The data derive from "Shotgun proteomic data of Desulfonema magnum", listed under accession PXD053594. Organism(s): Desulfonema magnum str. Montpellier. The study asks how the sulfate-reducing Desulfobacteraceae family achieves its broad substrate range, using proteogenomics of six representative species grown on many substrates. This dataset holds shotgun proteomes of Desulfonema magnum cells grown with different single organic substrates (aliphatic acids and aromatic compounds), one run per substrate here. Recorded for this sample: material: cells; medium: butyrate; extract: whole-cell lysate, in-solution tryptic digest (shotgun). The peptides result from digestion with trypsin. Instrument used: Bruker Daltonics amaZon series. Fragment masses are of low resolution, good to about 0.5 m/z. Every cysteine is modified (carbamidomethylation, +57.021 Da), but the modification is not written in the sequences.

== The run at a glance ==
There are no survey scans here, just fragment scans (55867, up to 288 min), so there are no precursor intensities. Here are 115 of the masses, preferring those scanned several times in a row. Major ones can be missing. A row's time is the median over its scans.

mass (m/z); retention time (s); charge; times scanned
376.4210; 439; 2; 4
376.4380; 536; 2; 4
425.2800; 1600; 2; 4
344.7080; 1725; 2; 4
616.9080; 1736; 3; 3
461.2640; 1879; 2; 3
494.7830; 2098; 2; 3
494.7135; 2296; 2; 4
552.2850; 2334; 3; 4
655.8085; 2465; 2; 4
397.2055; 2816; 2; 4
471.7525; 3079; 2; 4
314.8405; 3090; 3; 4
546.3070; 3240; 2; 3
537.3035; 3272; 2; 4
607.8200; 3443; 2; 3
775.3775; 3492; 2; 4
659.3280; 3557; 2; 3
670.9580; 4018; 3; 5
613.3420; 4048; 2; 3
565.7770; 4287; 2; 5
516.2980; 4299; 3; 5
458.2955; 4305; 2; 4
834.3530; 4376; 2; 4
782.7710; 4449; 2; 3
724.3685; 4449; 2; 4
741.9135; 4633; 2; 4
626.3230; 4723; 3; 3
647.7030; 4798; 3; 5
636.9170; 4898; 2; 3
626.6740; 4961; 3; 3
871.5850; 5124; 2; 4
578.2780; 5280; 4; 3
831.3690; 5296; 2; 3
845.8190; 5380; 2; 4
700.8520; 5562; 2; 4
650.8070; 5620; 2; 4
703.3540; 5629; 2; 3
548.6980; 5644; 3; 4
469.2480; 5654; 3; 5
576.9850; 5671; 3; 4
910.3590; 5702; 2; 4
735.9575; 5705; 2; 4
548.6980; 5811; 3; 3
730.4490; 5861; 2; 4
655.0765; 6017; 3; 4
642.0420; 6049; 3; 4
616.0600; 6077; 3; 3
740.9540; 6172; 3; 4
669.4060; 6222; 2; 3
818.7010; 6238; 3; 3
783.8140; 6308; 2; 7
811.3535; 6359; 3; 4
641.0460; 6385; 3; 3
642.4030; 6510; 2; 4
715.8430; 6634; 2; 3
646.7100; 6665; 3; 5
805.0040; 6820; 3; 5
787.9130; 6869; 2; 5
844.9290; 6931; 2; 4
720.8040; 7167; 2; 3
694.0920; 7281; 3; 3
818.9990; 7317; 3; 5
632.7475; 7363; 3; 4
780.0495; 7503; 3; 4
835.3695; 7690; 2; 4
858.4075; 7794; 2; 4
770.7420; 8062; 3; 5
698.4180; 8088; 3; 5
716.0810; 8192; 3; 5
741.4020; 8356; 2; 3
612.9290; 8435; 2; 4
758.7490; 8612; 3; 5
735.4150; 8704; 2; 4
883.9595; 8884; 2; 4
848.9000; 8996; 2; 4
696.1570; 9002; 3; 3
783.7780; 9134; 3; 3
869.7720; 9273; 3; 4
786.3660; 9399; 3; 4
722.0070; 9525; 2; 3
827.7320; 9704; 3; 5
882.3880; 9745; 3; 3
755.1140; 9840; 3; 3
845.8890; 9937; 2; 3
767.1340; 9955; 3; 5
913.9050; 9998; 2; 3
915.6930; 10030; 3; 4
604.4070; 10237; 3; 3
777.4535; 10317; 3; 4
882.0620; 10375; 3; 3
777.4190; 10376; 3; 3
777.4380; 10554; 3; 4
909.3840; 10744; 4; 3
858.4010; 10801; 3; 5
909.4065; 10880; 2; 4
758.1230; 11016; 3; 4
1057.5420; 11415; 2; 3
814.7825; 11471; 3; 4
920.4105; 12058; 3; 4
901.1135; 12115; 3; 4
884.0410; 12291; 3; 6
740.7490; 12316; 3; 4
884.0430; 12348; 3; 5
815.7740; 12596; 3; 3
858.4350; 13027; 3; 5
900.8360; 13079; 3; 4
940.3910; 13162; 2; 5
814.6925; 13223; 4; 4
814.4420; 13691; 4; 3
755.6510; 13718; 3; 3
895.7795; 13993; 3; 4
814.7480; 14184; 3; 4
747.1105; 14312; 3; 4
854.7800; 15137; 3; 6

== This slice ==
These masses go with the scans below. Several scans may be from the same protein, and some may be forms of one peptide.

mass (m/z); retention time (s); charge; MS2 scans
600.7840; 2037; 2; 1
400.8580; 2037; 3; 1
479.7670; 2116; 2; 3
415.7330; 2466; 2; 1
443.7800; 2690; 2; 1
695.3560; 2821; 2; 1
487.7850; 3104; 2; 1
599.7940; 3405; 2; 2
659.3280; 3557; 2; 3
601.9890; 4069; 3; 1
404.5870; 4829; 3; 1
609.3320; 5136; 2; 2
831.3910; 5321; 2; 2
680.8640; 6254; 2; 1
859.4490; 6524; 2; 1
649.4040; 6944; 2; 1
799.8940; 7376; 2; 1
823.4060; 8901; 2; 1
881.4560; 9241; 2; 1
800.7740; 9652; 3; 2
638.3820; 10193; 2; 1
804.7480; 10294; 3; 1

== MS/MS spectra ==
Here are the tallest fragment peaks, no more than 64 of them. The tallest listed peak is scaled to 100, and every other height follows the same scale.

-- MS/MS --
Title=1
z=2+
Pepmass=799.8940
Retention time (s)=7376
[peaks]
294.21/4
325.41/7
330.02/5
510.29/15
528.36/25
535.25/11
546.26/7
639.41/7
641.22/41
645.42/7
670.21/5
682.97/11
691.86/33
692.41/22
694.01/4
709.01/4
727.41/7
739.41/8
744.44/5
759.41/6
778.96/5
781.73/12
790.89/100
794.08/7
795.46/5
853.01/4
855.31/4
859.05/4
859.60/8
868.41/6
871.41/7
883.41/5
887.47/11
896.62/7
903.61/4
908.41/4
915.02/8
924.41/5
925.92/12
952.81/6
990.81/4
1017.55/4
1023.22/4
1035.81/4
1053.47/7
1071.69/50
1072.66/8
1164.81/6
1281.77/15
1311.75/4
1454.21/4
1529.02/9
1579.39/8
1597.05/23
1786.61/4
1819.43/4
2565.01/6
Annotated peaks: 546.26 [y4+], 645.42 [y5+], 744.44 [y6+], 859.60 [y7+], 1071.69 [y9+], 1281.77 [y11+], 641.22 [y11++], 691.86 [y12++], 528.36 [b5+], 855.31 [b8+], 1311.75 [b12+], 727.41 [y6-NH3+], 682.97 [y12-H2O++], 510.29 [b5-H2O+], 1164.81 [b11-H2O+], 790.89 [prec-H2O++], 1072.66 [y9+ isotope]
Peptide call: TDTPIPDDVVEELR (confidence 99%)
Source protein: D-3-phosphoglycerate dehydrogenase (serA2, A0A975GS90)

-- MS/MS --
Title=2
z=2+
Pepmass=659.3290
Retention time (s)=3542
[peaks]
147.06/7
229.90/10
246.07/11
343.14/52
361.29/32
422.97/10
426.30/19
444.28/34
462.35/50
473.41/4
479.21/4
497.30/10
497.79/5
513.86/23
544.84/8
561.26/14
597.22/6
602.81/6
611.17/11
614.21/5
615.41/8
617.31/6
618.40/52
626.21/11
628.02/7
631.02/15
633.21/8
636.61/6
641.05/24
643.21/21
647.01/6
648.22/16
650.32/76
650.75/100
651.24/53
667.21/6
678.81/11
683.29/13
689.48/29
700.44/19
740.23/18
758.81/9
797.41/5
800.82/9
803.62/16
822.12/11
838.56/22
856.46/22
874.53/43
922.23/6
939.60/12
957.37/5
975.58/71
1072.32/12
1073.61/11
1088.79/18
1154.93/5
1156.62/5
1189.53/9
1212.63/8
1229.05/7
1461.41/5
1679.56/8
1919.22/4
Annotated peaks: 147.06 [y1+], 246.07 [y2+], 361.29 [y3+], 462.35 [y4+], 561.26 [y5+], 618.40 [y6+], 689.48 [y7+], 803.62 [y8+], 874.53 [y9+], 975.58 [y10+], 1088.79 [y11+], 544.84 [y11++], 343.14 [b3+], 444.28 [b4+], 700.44 [b7+], 856.46 [b9+], 426.30 [b4-H2O+], 497.30 [b5-H2O+], 683.29 [b7-NH3+], 838.56 [b9-H2O+], 939.60 [b10-H2O+], 650.75 [prec-H2O++]
Peptide call: NDLTANAGVTDVK (confidence 99%)
Source protein: 4-hydroxybutyryl-CoA dehydratase (dnm_056620, A0A975GQ26)

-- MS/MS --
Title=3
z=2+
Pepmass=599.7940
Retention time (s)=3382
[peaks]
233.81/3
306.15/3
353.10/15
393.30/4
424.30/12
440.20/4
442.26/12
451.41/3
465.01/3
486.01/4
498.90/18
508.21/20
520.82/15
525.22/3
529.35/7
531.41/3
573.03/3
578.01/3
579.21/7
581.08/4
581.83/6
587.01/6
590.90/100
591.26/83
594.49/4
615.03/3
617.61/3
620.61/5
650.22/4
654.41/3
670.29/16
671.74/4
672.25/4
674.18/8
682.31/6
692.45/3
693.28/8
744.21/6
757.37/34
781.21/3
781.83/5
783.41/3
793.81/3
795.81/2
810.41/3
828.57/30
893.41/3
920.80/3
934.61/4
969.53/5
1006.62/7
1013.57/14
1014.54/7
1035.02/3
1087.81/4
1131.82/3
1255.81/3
Annotated peaks: 306.15 [y2+], 393.30 [y3+], 670.29 [y5+], 757.37 [y6+], 828.57 [y7+], 508.21 [y9++], 442.26 [b5+], 529.35 [b6+], 692.45 [b7+], 893.41 [b9+], 810.41 [y7-H2O+], 498.90 [y9-H2O++], 424.30 [b5-H2O+], 1006.62 [b10-H2O+], 590.90 [prec-H2O++]
Peptide call: IASVASYNSMR (confidence 99%)
Source protein: Amino acid-binding ACT domain protein (dnm_036570, A0A975BMB4)

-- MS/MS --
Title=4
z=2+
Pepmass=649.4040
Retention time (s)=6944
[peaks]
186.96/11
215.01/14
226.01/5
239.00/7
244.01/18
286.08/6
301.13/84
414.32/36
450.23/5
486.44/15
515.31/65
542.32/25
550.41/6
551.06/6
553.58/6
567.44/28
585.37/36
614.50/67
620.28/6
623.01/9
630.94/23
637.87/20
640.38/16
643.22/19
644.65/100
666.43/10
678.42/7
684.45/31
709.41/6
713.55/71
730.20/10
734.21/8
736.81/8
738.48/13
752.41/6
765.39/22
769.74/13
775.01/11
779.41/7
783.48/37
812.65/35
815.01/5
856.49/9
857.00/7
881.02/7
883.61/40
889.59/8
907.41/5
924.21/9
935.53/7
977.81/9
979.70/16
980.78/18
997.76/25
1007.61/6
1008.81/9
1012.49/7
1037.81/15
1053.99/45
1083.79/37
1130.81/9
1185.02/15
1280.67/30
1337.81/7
Annotated peaks: 244.01 [y2+], 301.13 [y3+], 414.32 [y4+], 515.31 [y5+], 614.50 [y6+], 713.55 [y7+], 812.65 [y8+], 883.61 [y9+], 1012.49 [y10+], 1083.79 [y11+], 542.32 [y11++], 215.01 [b2+], 286.08 [b3+], 486.44 [b5+], 585.37 [b6+], 684.45 [b7+], 783.48 [b8+], 997.76 [b10+], 567.44 [b6-H2O+], 666.43 [b7-H2O+], 765.39 [b8-H2O+], 979.70 [b10-H2O+], 856.49 [a9+], 640.38 [prec-H2O++]
Peptide call: TLAEAVVVTLGPK (confidence 99%)
Source protein: Chaperonin GroEL (groL, A0A975BVW0)

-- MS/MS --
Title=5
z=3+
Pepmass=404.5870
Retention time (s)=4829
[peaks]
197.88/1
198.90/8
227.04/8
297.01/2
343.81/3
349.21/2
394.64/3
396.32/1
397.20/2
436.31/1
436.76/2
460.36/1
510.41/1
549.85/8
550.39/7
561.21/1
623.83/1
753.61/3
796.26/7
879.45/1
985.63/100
Annotated peaks: 436.76 [y8++], 985.63 [y9+], 549.85 [y10++], 227.04 [b2+], 753.61 [b7+]
Peptide call: LLNGELIALKK (confidence 90%)
Source protein: Rubrerythrin (dnm_079730, A0A975BVC0)

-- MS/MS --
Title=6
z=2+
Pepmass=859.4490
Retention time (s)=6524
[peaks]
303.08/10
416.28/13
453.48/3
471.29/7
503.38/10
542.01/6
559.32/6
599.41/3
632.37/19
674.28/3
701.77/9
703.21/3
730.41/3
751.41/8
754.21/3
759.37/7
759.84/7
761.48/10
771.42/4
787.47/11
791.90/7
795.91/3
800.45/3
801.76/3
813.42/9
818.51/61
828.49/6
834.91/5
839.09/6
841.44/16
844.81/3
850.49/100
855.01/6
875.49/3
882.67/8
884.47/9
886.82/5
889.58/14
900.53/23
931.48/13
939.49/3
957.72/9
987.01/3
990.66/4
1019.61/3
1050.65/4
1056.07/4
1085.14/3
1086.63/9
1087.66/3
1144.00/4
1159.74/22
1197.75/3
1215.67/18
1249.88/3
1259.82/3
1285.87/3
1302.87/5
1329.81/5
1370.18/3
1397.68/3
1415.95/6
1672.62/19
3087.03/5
Annotated peaks: 303.08 [y2+], 416.28 [y3+], 503.38 [y4+], 632.37 [y5+], 761.48 [y6+], 818.51 [y7+], 931.48 [y8+], 1159.74 [y10+], 1329.81 [y12+], 559.32 [b6+], 674.28 [b7+], 787.47 [b8+], 900.53 [b9+], 957.72 [b10+], 1086.63 [b11+], 1215.67 [b12+], 1302.87 [b13+], 1415.95 [b14+], 800.45 [y7-H2O+], 882.67 [b9-H2O+], 939.49 [b10-H2O+], 1197.75 [b12-H2O+], 1397.68 [b14-H2O+], 850.49 [prec-H2O++], 1087.66 [b11+ isotope]
Peptide call: ITSSAVDLLGEESIQR (confidence 99%)
Source protein: Serine protein kinase (prkA, A0A975GNY4)

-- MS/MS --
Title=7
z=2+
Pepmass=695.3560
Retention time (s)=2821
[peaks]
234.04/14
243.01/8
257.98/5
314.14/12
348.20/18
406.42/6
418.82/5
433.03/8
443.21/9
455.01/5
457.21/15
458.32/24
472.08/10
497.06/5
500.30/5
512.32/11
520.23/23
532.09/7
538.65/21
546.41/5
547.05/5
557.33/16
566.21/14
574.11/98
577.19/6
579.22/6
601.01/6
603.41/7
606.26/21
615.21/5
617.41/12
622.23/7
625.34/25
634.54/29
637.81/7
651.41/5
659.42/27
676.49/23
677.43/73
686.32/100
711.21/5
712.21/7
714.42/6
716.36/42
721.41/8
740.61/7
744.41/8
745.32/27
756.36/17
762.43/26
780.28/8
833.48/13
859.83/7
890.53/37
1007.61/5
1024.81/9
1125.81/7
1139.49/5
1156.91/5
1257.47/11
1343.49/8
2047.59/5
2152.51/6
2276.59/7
Annotated peaks: 234.04 [y2+], 348.20 [y3+], 520.23 [y5+], 577.19 [y6+], 634.54 [y7+], 762.43 [y8+], 833.48 [y9+], 890.53 [y10+], 538.65 [y11++], 574.11 [y12++], 243.01 [b2+], 314.14 [b3+], 500.30 [b4+], 557.33 [b5+], 756.36 [b7+], 617.41 [y7-NH3+], 744.41 [y8-H2O+], 745.32 [y8-NH3+], 1139.49 [b12-NH3+], 686.32 [prec-H2O++]
Peptide call: IEAWGAQGGTANSK (confidence 99%)
Source protein: receptor protein-tyrosine kinase (dnm_051250, A0A975BP15)

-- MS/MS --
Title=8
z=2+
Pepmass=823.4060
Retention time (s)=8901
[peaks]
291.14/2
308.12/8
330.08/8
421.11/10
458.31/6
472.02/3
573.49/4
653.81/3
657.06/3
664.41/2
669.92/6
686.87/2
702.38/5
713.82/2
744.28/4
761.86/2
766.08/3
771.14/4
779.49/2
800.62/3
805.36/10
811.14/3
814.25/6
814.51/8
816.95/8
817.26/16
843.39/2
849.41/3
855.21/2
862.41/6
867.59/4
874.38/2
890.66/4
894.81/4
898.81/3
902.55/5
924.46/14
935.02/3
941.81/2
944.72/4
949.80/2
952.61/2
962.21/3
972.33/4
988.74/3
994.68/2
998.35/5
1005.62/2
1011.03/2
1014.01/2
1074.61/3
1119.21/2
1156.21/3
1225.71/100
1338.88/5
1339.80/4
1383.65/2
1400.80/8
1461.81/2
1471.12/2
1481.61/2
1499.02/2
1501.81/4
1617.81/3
Annotated peaks: 458.31 [y4+], 573.49 [y5+], 702.38 [y6+], 902.55 [y8+], 1225.71 [y11+], 1338.88 [y12+], 669.92 [y12++], 308.12 [b2+], 421.11 [b3+], 744.28 [b6+], 1400.80 [b12+], 1339.80 [y12+ isotope]
Peptide call: FCLPPESIEDLVAR (confidence 99%)
Source protein: 4-hydroxybutyryl-CoA dehydratase (dnm_056620, A0A975GQ26)

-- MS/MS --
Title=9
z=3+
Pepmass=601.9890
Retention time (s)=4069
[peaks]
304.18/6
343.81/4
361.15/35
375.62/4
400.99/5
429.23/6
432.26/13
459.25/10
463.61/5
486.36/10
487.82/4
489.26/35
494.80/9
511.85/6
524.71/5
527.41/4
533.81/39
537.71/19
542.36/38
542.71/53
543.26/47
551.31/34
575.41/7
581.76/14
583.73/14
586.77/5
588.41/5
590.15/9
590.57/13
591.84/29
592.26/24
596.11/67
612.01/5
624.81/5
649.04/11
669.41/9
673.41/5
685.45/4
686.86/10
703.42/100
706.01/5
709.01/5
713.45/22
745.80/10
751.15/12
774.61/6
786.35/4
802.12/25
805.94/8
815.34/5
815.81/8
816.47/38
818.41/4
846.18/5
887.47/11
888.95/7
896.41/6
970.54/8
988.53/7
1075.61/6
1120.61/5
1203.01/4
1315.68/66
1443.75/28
Annotated peaks: 304.18 [y2+], 361.15 [y3+], 432.26 [y4+], 489.26 [y5+], 703.42 [y7+], 816.47 [y8+], 459.25 [y9++], 745.80 [y14++], 846.18 [y16++], 429.23 [b4+], 786.35 [b7+], 887.47 [b8+], 988.53 [b9+], 494.80 [b9++], 551.31 [b10++], 1315.68 [b12+], 686.86 [b13++], 1443.75 [b14+], 751.15 [b15++], 815.34 [b16++], 970.54 [b9-H2O+], 542.36 [b10-H2O++], 591.84 [b11-H2O++], 713.45 [b14-H2O++], 596.11 [prec-H2O+++]
Peptide call: ISIDKDNTTIVDGAGER (confidence 99%)
Source protein: Chaperonin GroEL (groL, A0A975BVW0)

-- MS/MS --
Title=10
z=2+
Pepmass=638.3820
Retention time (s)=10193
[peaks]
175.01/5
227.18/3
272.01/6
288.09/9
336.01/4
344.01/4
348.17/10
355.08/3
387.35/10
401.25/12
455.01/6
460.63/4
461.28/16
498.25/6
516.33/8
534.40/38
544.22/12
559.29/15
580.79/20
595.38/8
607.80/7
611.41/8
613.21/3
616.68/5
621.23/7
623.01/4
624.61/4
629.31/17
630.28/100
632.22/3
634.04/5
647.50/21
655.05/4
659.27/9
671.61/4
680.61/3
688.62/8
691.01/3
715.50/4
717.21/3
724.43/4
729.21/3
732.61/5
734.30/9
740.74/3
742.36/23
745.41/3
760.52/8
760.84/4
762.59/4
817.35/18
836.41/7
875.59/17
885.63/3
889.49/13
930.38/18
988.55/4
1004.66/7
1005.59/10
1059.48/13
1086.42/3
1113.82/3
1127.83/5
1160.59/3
Annotated peaks: 288.09 [y2+], 387.35 [y3+], 534.40 [y4+], 647.50 [y5+], 760.52 [y6+], 875.59 [y7+], 1004.66 [y8+], 559.29 [y9++], 401.25 [b4+], 629.31 [b6+], 742.36 [b7+], 889.49 [b8+], 988.55 [b9+], 498.25 [b5-H2O+], 611.41 [b6-H2O+], 724.43 [b7-H2O+], 516.33 [b5+ or y4-H2O+], 630.28 [prec-NH3++]
Peptide call: TGLEDIIFVLR (confidence 99%)
Source protein: DUF1566 (dnm_076320, A0A975BU58)

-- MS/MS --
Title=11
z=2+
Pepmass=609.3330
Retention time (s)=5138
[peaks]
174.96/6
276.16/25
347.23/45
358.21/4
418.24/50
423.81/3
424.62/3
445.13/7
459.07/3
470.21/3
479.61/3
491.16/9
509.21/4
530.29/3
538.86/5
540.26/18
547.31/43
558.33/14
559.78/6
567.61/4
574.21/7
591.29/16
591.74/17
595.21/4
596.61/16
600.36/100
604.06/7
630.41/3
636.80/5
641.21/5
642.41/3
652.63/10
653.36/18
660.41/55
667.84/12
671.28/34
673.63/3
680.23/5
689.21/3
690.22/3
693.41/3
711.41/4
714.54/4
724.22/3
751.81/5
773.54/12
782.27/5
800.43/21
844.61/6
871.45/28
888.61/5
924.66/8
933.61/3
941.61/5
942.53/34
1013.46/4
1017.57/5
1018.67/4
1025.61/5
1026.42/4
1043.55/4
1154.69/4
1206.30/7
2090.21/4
Annotated peaks: 276.16 [y2+], 347.23 [y3+], 418.24 [y4+], 547.31 [y5+], 660.41 [y6+], 773.54 [y7+], 888.61 [y8+], 1017.57 [y9+], 509.21 [y9++], 559.78 [y10++], 445.13 [b4+], 558.33 [b5+], 671.28 [b6+], 800.43 [b7+], 871.45 [b8+], 942.53 [b9+], 1043.55 [b10+], 540.26 [b5-H2O+], 653.36 [b6-H2O+], 782.27 [b7-H2O+], 1025.61 [b10-H2O+], 600.36 [prec-H2O++], 1018.67 [y9+ isotope], 1026.42 [b10-H2O+ isotope]
Peptide call: VTEDLLEAATR (confidence 99%)
Source protein: D-3-phosphoglycerate dehydrogenase (serA2, A0A975GS90)

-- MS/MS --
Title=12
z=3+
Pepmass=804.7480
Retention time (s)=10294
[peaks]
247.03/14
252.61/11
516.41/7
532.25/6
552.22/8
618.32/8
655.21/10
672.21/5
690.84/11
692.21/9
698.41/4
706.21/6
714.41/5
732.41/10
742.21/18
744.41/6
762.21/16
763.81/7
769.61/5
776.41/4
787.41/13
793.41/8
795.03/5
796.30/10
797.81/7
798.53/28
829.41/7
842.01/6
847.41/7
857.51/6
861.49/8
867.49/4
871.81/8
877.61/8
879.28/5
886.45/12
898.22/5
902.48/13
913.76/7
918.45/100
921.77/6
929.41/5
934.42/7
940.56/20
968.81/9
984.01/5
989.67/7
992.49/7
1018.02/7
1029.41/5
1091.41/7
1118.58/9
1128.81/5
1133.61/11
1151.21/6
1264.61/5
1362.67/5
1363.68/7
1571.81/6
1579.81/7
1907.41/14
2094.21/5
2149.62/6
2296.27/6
Annotated peaks: 787.41 [y7+], 902.48 [y8+], 842.01 [y15++], 877.61 [b8+], 934.42 [b9+], 1264.61 [b12+], 690.84 [b13++], 918.45 [b17++], 984.01 [b18++], 1133.61 [b21++], 769.61 [y7-H2O+], 742.21 [y20-H2O+++], 1362.67 [b13-NH3+]
Peptide call: AVIPVHLFGQMADMDPIMDIAK (confidence 99%)
Source protein: DegT/DnrJ/EryC1/StrS aminotransferase domain-containing protein (dnm_060660, A0A975BQX5)

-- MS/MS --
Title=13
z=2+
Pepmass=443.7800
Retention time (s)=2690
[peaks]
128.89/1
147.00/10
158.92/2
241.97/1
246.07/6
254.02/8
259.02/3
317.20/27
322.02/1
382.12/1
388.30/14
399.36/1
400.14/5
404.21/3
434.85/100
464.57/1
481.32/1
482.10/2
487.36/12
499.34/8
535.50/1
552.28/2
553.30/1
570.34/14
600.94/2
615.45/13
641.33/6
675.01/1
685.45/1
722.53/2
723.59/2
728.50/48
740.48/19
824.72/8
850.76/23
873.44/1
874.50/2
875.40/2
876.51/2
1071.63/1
Annotated peaks: 147.00 [y1+], 246.07 [y2+], 317.20 [y3+], 388.30 [y4+], 487.36 [y5+], 615.45 [y6+], 728.50 [y7+], 158.92 [b2+], 400.14 [b4+], 499.34 [b5+], 570.34 [b6+], 641.33 [b7+], 740.48 [b8+], 254.02 [b3-H2O+], 481.32 [b5-H2O+], 552.28 [b6-H2O+], 722.53 [b8-H2O+], 434.85 [prec-H2O++]
Peptide call: GTLQVAAVK (confidence 99%)
Source protein: Chaperonin GroEL (groL, A0A975BVW0)

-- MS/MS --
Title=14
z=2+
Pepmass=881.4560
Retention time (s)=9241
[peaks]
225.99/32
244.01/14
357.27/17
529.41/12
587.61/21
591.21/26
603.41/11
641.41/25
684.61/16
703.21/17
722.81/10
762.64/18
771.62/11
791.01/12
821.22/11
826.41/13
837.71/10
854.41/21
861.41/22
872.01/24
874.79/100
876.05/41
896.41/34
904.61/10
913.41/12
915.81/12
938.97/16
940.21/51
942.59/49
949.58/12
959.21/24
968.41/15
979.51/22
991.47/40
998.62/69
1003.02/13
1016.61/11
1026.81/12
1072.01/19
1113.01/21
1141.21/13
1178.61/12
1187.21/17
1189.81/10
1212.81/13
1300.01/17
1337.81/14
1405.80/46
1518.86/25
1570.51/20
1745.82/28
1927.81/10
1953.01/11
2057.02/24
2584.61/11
Annotated peaks: 244.01 [y2+], 357.27 [y3+], 684.61 [y6+], 771.62 [y7+], 998.62 [y10+], 821.22 [b7+], 991.47 [b9+], 1405.80 [b13+], 1518.86 [b14+], 861.41 [b8-NH3+]
Peptide call: IYNELMGGISDVILPK (confidence 90%)
Source protein: DegT/DnrJ/EryC1/StrS aminotransferase domain-containing protein (dnm_060660, A0A975BQX5)

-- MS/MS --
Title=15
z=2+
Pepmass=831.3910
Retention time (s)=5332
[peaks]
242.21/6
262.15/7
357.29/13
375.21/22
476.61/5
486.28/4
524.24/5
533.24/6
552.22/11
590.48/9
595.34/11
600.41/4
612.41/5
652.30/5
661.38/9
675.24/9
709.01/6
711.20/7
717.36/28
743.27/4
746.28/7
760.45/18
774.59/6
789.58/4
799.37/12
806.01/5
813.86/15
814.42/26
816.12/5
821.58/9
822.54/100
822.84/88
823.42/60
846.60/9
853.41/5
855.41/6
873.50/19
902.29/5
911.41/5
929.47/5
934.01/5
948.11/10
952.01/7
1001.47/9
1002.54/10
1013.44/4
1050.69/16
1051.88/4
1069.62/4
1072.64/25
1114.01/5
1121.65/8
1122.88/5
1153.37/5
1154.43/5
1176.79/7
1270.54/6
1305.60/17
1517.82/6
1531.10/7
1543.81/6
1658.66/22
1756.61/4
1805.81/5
Annotated peaks: 357.29 [y3+], 486.28 [y4+], 600.41 [y5+], 760.45 [y6+], 873.50 [y7+], 1001.47 [y8+], 1072.64 [y9+], 590.48 [b5+], 661.38 [b6+], 789.58 [b7+], 1305.60 [b11+], 242.21 [y2-H2O+], 855.41 [y7-H2O+], 822.54 [prec-H2O++]
Peptide call: MGCLQAQLCNEPLK (confidence 99%)
Source protein: D-3-phosphoglycerate dehydrogenase (serA2, A0A975GS90)

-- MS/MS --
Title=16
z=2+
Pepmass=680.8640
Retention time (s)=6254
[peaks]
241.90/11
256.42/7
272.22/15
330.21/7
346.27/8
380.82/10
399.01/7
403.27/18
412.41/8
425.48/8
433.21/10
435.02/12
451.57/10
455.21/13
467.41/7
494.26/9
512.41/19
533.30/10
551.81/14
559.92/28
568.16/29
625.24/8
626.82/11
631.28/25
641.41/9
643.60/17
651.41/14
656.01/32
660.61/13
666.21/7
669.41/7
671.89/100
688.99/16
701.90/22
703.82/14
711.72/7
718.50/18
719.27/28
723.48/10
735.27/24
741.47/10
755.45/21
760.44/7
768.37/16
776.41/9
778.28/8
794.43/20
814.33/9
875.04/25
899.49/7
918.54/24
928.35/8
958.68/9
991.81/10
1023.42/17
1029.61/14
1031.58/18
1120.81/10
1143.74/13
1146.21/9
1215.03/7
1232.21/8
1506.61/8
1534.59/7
Annotated peaks: 346.27 [y3+], 403.27 [y4+], 631.28 [y6+], 718.50 [y7+], 918.54 [y9+], 1031.58 [y10+], 559.92 [y11++], 330.21 [b3+], 643.60 [b6+], 958.68 [b9+], 1143.74 [b11+], 512.41 [b5-H2O+], 671.89 [prec-H2O++]
Peptide call: LESLSLSDLGQAK (confidence 99%)
Source protein: Chaperonin GroEL (groL, A0A975BVW0)

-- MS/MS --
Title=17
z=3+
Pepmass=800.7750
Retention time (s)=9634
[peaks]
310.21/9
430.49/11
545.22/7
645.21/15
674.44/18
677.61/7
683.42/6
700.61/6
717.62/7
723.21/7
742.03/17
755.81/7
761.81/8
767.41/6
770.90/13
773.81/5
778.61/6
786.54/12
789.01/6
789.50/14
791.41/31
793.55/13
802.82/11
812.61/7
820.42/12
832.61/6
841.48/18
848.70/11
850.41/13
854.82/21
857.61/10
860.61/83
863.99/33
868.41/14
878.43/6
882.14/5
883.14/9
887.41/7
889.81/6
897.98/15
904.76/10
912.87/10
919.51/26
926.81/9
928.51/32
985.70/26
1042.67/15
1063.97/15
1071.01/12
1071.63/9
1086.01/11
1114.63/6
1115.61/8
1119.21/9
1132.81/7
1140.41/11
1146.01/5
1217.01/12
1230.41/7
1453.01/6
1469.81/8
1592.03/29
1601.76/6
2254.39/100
Annotated peaks: 430.49 [y4+], 674.44 [y6+], 860.61 [y8+], 985.70 [b9+], 770.90 [b15++], 820.42 [b16++], 863.99 [b17++], 928.51 [b18++], 1042.67 [b20++], 1071.01 [b21++], 2254.39 [b22+], 919.51 [b18-H2O++]
Peptide call: KAMLEDIAILTGGQVVSEDLGIK (confidence 90%)
Source protein: Chaperonin GroEL (groL, A0A975BVW0)

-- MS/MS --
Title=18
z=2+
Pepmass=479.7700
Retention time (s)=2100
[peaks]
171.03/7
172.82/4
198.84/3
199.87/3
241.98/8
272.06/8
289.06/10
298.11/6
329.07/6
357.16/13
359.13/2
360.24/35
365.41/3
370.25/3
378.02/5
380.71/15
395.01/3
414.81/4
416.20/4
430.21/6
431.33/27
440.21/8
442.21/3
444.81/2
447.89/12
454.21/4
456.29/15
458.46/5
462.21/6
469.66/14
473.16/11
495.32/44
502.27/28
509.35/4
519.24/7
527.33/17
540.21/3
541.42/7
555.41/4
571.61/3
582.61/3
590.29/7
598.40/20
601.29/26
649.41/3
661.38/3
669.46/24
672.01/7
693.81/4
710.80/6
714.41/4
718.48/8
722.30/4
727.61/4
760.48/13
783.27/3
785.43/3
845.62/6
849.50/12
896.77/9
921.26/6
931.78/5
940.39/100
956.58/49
Annotated peaks: 272.06 [y2+], 359.13 [y3+], 519.24 [y4+], 590.29 [y5+], 661.38 [y6+], 760.48 [y7+], 380.71 [y7++], 298.11 [b3+], 440.21 [b5+], 502.27 [y4-NH3+], 669.46 [b7-H2O+], 171.03 [a2+]
Peptide call: VVVAACSPR (confidence 90%)
Source protein: Heterodisulfide reductase, iron-sulfur subunit A (bamE, A0A975BTG3)

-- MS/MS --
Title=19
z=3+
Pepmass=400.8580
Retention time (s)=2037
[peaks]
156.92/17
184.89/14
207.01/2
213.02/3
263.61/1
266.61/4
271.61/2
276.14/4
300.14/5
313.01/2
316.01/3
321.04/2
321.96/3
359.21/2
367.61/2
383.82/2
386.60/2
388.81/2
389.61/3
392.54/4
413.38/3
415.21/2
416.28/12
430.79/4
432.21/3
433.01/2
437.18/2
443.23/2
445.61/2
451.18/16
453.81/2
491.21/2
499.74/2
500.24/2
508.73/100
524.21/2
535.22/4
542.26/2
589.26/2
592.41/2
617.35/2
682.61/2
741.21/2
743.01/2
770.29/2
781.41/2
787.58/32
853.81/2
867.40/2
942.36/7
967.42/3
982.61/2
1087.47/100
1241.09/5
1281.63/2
Annotated peaks: 276.14 [y2+], 413.38 [y3+], 451.18 [y7++], 508.73 [y8++], 1087.47 [y9+], 184.89 [b2+], 300.14 [b3+], 499.74 [y8-H2O++], 535.22 [y9-H2O++], 156.92 [a2+]
Peptide call: LADMEVEHEK (confidence 99%)
Source protein: Rubrerythrin (dnm_079730, A0A975BVC0)

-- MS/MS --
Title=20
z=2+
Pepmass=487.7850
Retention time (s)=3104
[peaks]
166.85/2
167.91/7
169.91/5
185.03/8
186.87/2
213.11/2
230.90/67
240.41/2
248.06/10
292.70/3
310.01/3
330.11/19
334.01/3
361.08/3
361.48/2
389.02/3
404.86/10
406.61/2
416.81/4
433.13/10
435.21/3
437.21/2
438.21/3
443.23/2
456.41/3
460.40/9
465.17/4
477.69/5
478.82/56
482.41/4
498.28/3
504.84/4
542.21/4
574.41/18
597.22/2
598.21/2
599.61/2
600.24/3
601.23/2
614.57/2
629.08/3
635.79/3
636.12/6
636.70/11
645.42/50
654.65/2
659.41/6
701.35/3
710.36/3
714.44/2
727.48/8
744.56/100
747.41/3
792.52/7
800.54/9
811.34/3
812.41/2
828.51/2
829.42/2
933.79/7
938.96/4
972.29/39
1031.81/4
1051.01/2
Annotated peaks: 248.06 [y2+], 361.48 [y3+], 460.40 [y4+], 574.41 [y5+], 645.42 [y6+], 744.56 [y7+], 330.11 [b3+], 828.51 [b8+], 443.23 [y4-NH3+], 213.11 [b2-H2O+], 498.28 [b5-NH3+], 597.22 [b6-NH3+], 710.36 [b7-NH3+], 800.54 [a8+], 230.90 [y4++ or b2+], 478.82 [prec-H2O++]
Peptide call: TEVANVLTK (confidence 99%)
Source protein: Metal-binding domain-containing protein (dnm_065280, A0A975BS71)

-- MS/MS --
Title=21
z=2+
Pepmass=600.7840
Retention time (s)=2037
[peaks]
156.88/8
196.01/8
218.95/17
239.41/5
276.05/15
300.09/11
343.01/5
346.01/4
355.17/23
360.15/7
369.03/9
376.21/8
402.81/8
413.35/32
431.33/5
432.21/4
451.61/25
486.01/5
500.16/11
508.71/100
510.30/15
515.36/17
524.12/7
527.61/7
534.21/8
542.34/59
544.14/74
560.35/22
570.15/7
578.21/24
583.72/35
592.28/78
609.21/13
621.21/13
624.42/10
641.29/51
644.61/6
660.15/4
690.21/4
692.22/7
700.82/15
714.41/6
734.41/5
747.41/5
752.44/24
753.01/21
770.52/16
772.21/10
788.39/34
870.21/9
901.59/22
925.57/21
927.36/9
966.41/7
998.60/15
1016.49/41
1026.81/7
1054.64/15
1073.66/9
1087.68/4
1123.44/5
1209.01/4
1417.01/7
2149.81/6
The same neutral mass as scan 19, at another charge and at about the same time. The peaks in common include that scan's b3+, y2+, y3+, y7++, y8++ and y9+.
Annotated peaks: 276.05 [y2+], 413.35 [y3+], 542.34 [y4+], 641.29 [y5+], 770.52 [y6+], 901.59 [y7+], 451.61 [y7++], 1016.49 [y8+], 508.71 [y8++], 1087.68 [y9+], 544.14 [y9++], 300.09 [b3+], 431.33 [b4+], 560.35 [b5+], 788.39 [b7+], 925.57 [b8+], 1054.64 [b9+], 624.42 [y5-NH3+], 752.44 [y6-H2O+], 998.60 [y8-H2O+]
Peptide call: LADMEVEHEK (confidence 99%)
Source protein: Rubrerythrin (dnm_079730, A0A975BVC0)

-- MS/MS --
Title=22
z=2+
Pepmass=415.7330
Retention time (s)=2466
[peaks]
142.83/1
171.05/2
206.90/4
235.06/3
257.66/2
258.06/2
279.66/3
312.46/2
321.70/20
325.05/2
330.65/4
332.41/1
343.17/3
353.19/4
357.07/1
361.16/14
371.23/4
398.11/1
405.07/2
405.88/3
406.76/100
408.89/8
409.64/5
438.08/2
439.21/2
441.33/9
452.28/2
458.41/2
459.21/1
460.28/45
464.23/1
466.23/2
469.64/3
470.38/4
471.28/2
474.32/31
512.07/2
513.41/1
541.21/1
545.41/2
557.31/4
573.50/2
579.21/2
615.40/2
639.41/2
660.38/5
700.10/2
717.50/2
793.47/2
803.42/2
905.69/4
Annotated peaks: 361.16 [y3+], 460.28 [y4+], 660.38 [y6+], 330.65 [y6++], 171.05 [b2+], 371.23 [b4+], 470.38 [b5+], 321.70 [y6-H2O++], 353.19 [b4-H2O+], 452.28 [b5-H2O+], 406.76 [prec-H2O++]
Peptide call: IGSIVADR (confidence 99%)
Source protein: D-3-phosphoglycerate dehydrogenase (serA2, A0A975GS90)

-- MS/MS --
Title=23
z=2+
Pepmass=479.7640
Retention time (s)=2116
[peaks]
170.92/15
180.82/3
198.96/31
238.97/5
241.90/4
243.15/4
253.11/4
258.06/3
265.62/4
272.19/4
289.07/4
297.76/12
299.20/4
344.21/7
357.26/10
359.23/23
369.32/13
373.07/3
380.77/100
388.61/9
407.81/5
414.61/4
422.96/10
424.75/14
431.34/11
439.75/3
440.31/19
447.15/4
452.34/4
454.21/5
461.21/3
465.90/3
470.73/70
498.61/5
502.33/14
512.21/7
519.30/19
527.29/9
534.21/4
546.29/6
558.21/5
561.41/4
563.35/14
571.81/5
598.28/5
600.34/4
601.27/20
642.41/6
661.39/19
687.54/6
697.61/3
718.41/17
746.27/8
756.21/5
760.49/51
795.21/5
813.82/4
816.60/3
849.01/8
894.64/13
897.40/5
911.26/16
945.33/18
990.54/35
Same precursor as scan 18 and at about the same time. The peaks in common include scan 18's b5+, y2+, y3+, y4+, y6+, y7+ and y7++.
Annotated peaks: 272.19 [y2+], 359.23 [y3+], 519.30 [y4+], 661.39 [y6+], 760.49 [y7+], 380.77 [y7++], 369.32 [b4+], 440.31 [b5+], 600.34 [b6+], 687.54 [b7+], 502.33 [y4-NH3+], 470.73 [prec-H2O++]
Peptide call: VVVAACSPR (confidence 99%)
Source protein: Heterodisulfide reductase, iron-sulfur subunit A (bamE, A0A975BTG3)

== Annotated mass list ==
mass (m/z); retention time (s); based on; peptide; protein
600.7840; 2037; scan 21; LADMEVEHEK; Rubrerythrin (A0A975BVC0)
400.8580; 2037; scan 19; LADMEVEHEK; Rubrerythrin (A0A975BVC0)
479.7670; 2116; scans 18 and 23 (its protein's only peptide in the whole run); VVVAACSPR; bamE (rests on one peptide)
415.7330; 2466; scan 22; IGSIVADR; serA2
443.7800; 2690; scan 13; GTLQVAAVK; groL
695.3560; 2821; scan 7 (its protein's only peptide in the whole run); IEAWGAQGGTANSK; receptor protein-tyrosine kinase (A0A975BP15) (rests on one peptide)
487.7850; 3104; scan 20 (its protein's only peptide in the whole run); TEVANVLTK; Metal-binding domain-containing protein (A0A975BS71) (rests on one peptide)
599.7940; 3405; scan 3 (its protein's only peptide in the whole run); IASVASYNSMR; Amino acid-binding ACT domain protein (A0A975BMB4) (rests on one peptide)
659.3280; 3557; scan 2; NDLTANAGVTDVK; 4-hydroxybutyryl-CoA dehydratase (A0A975GQ26)
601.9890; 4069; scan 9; ISIDKDNTTIVDGAGER; groL
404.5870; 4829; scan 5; LLNGELIALKK; Rubrerythrin (A0A975BVC0)
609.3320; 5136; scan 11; VTEDLLEAATR; serA2
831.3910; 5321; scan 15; MGCLQAQLCNEPLK; serA2
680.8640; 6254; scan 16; LESLSLSDLGQAK; groL
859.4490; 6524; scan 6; ITSSAVDLLGEESIQR; prkA
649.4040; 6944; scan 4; TLAEAVVVTLGPK; groL
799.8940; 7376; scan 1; TDTPIPDDVVEELR; serA2
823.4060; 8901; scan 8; FCLPPESIEDLVAR; 4-hydroxybutyryl-CoA dehydratase (A0A975GQ26)
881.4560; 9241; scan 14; IYNELMGGISDVILPK; DegT/DnrJ/EryC1/StrS aminotransferase domain-containing protein (A0A975BQX5)
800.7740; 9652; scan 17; KAMLEDIAILTGGQVVSEDLGIK; groL
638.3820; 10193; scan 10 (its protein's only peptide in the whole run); TGLEDIIFVLR; DUF1566 (A0A975BU58) (rests on one peptide)
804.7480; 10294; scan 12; AVIPVHLFGQMADMDPIMDIAK; DegT/DnrJ/EryC1/StrS aminotransferase domain-containing protein (A0A975BQX5)

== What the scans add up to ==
- Scans 1, 11, 15 and 22: 4 peptides of D-3-phosphoglycerate dehydrogenase (serA2, A0A975GS90). These scans cover residues 54-64, 151-158, 334-347 and 500-513 of its 526 residues.
- Scans 2 and 8: 2 peptides of 4-hydroxybutyryl-CoA dehydratase (dnm_056620, A0A975GQ26). These scans cover residues 73-86 and 142-154 of its 478 residues.
- Scans 4, 9, 13, 16 and 17: 5 peptides of Chaperonin GroEL (groL, A0A975BVW0). These scans cover residues 21-33, 268-276, 285-320 and 322-338 of its 548 residues.
- Scans 5, 19 and 21: 2 peptides of Rubrerythrin (dnm_079730, A0A975BVC0). These scans cover residues 45-54 and 149-159 of its 159 residues.
- Scans 12 and 14: 2 peptides of DegT/DnrJ/EryC1/StrS aminotransferase domain-containing protein (dnm_060660, A0A975BQX5). These scans cover residues 127-148 and 259-274 of its 366 residues.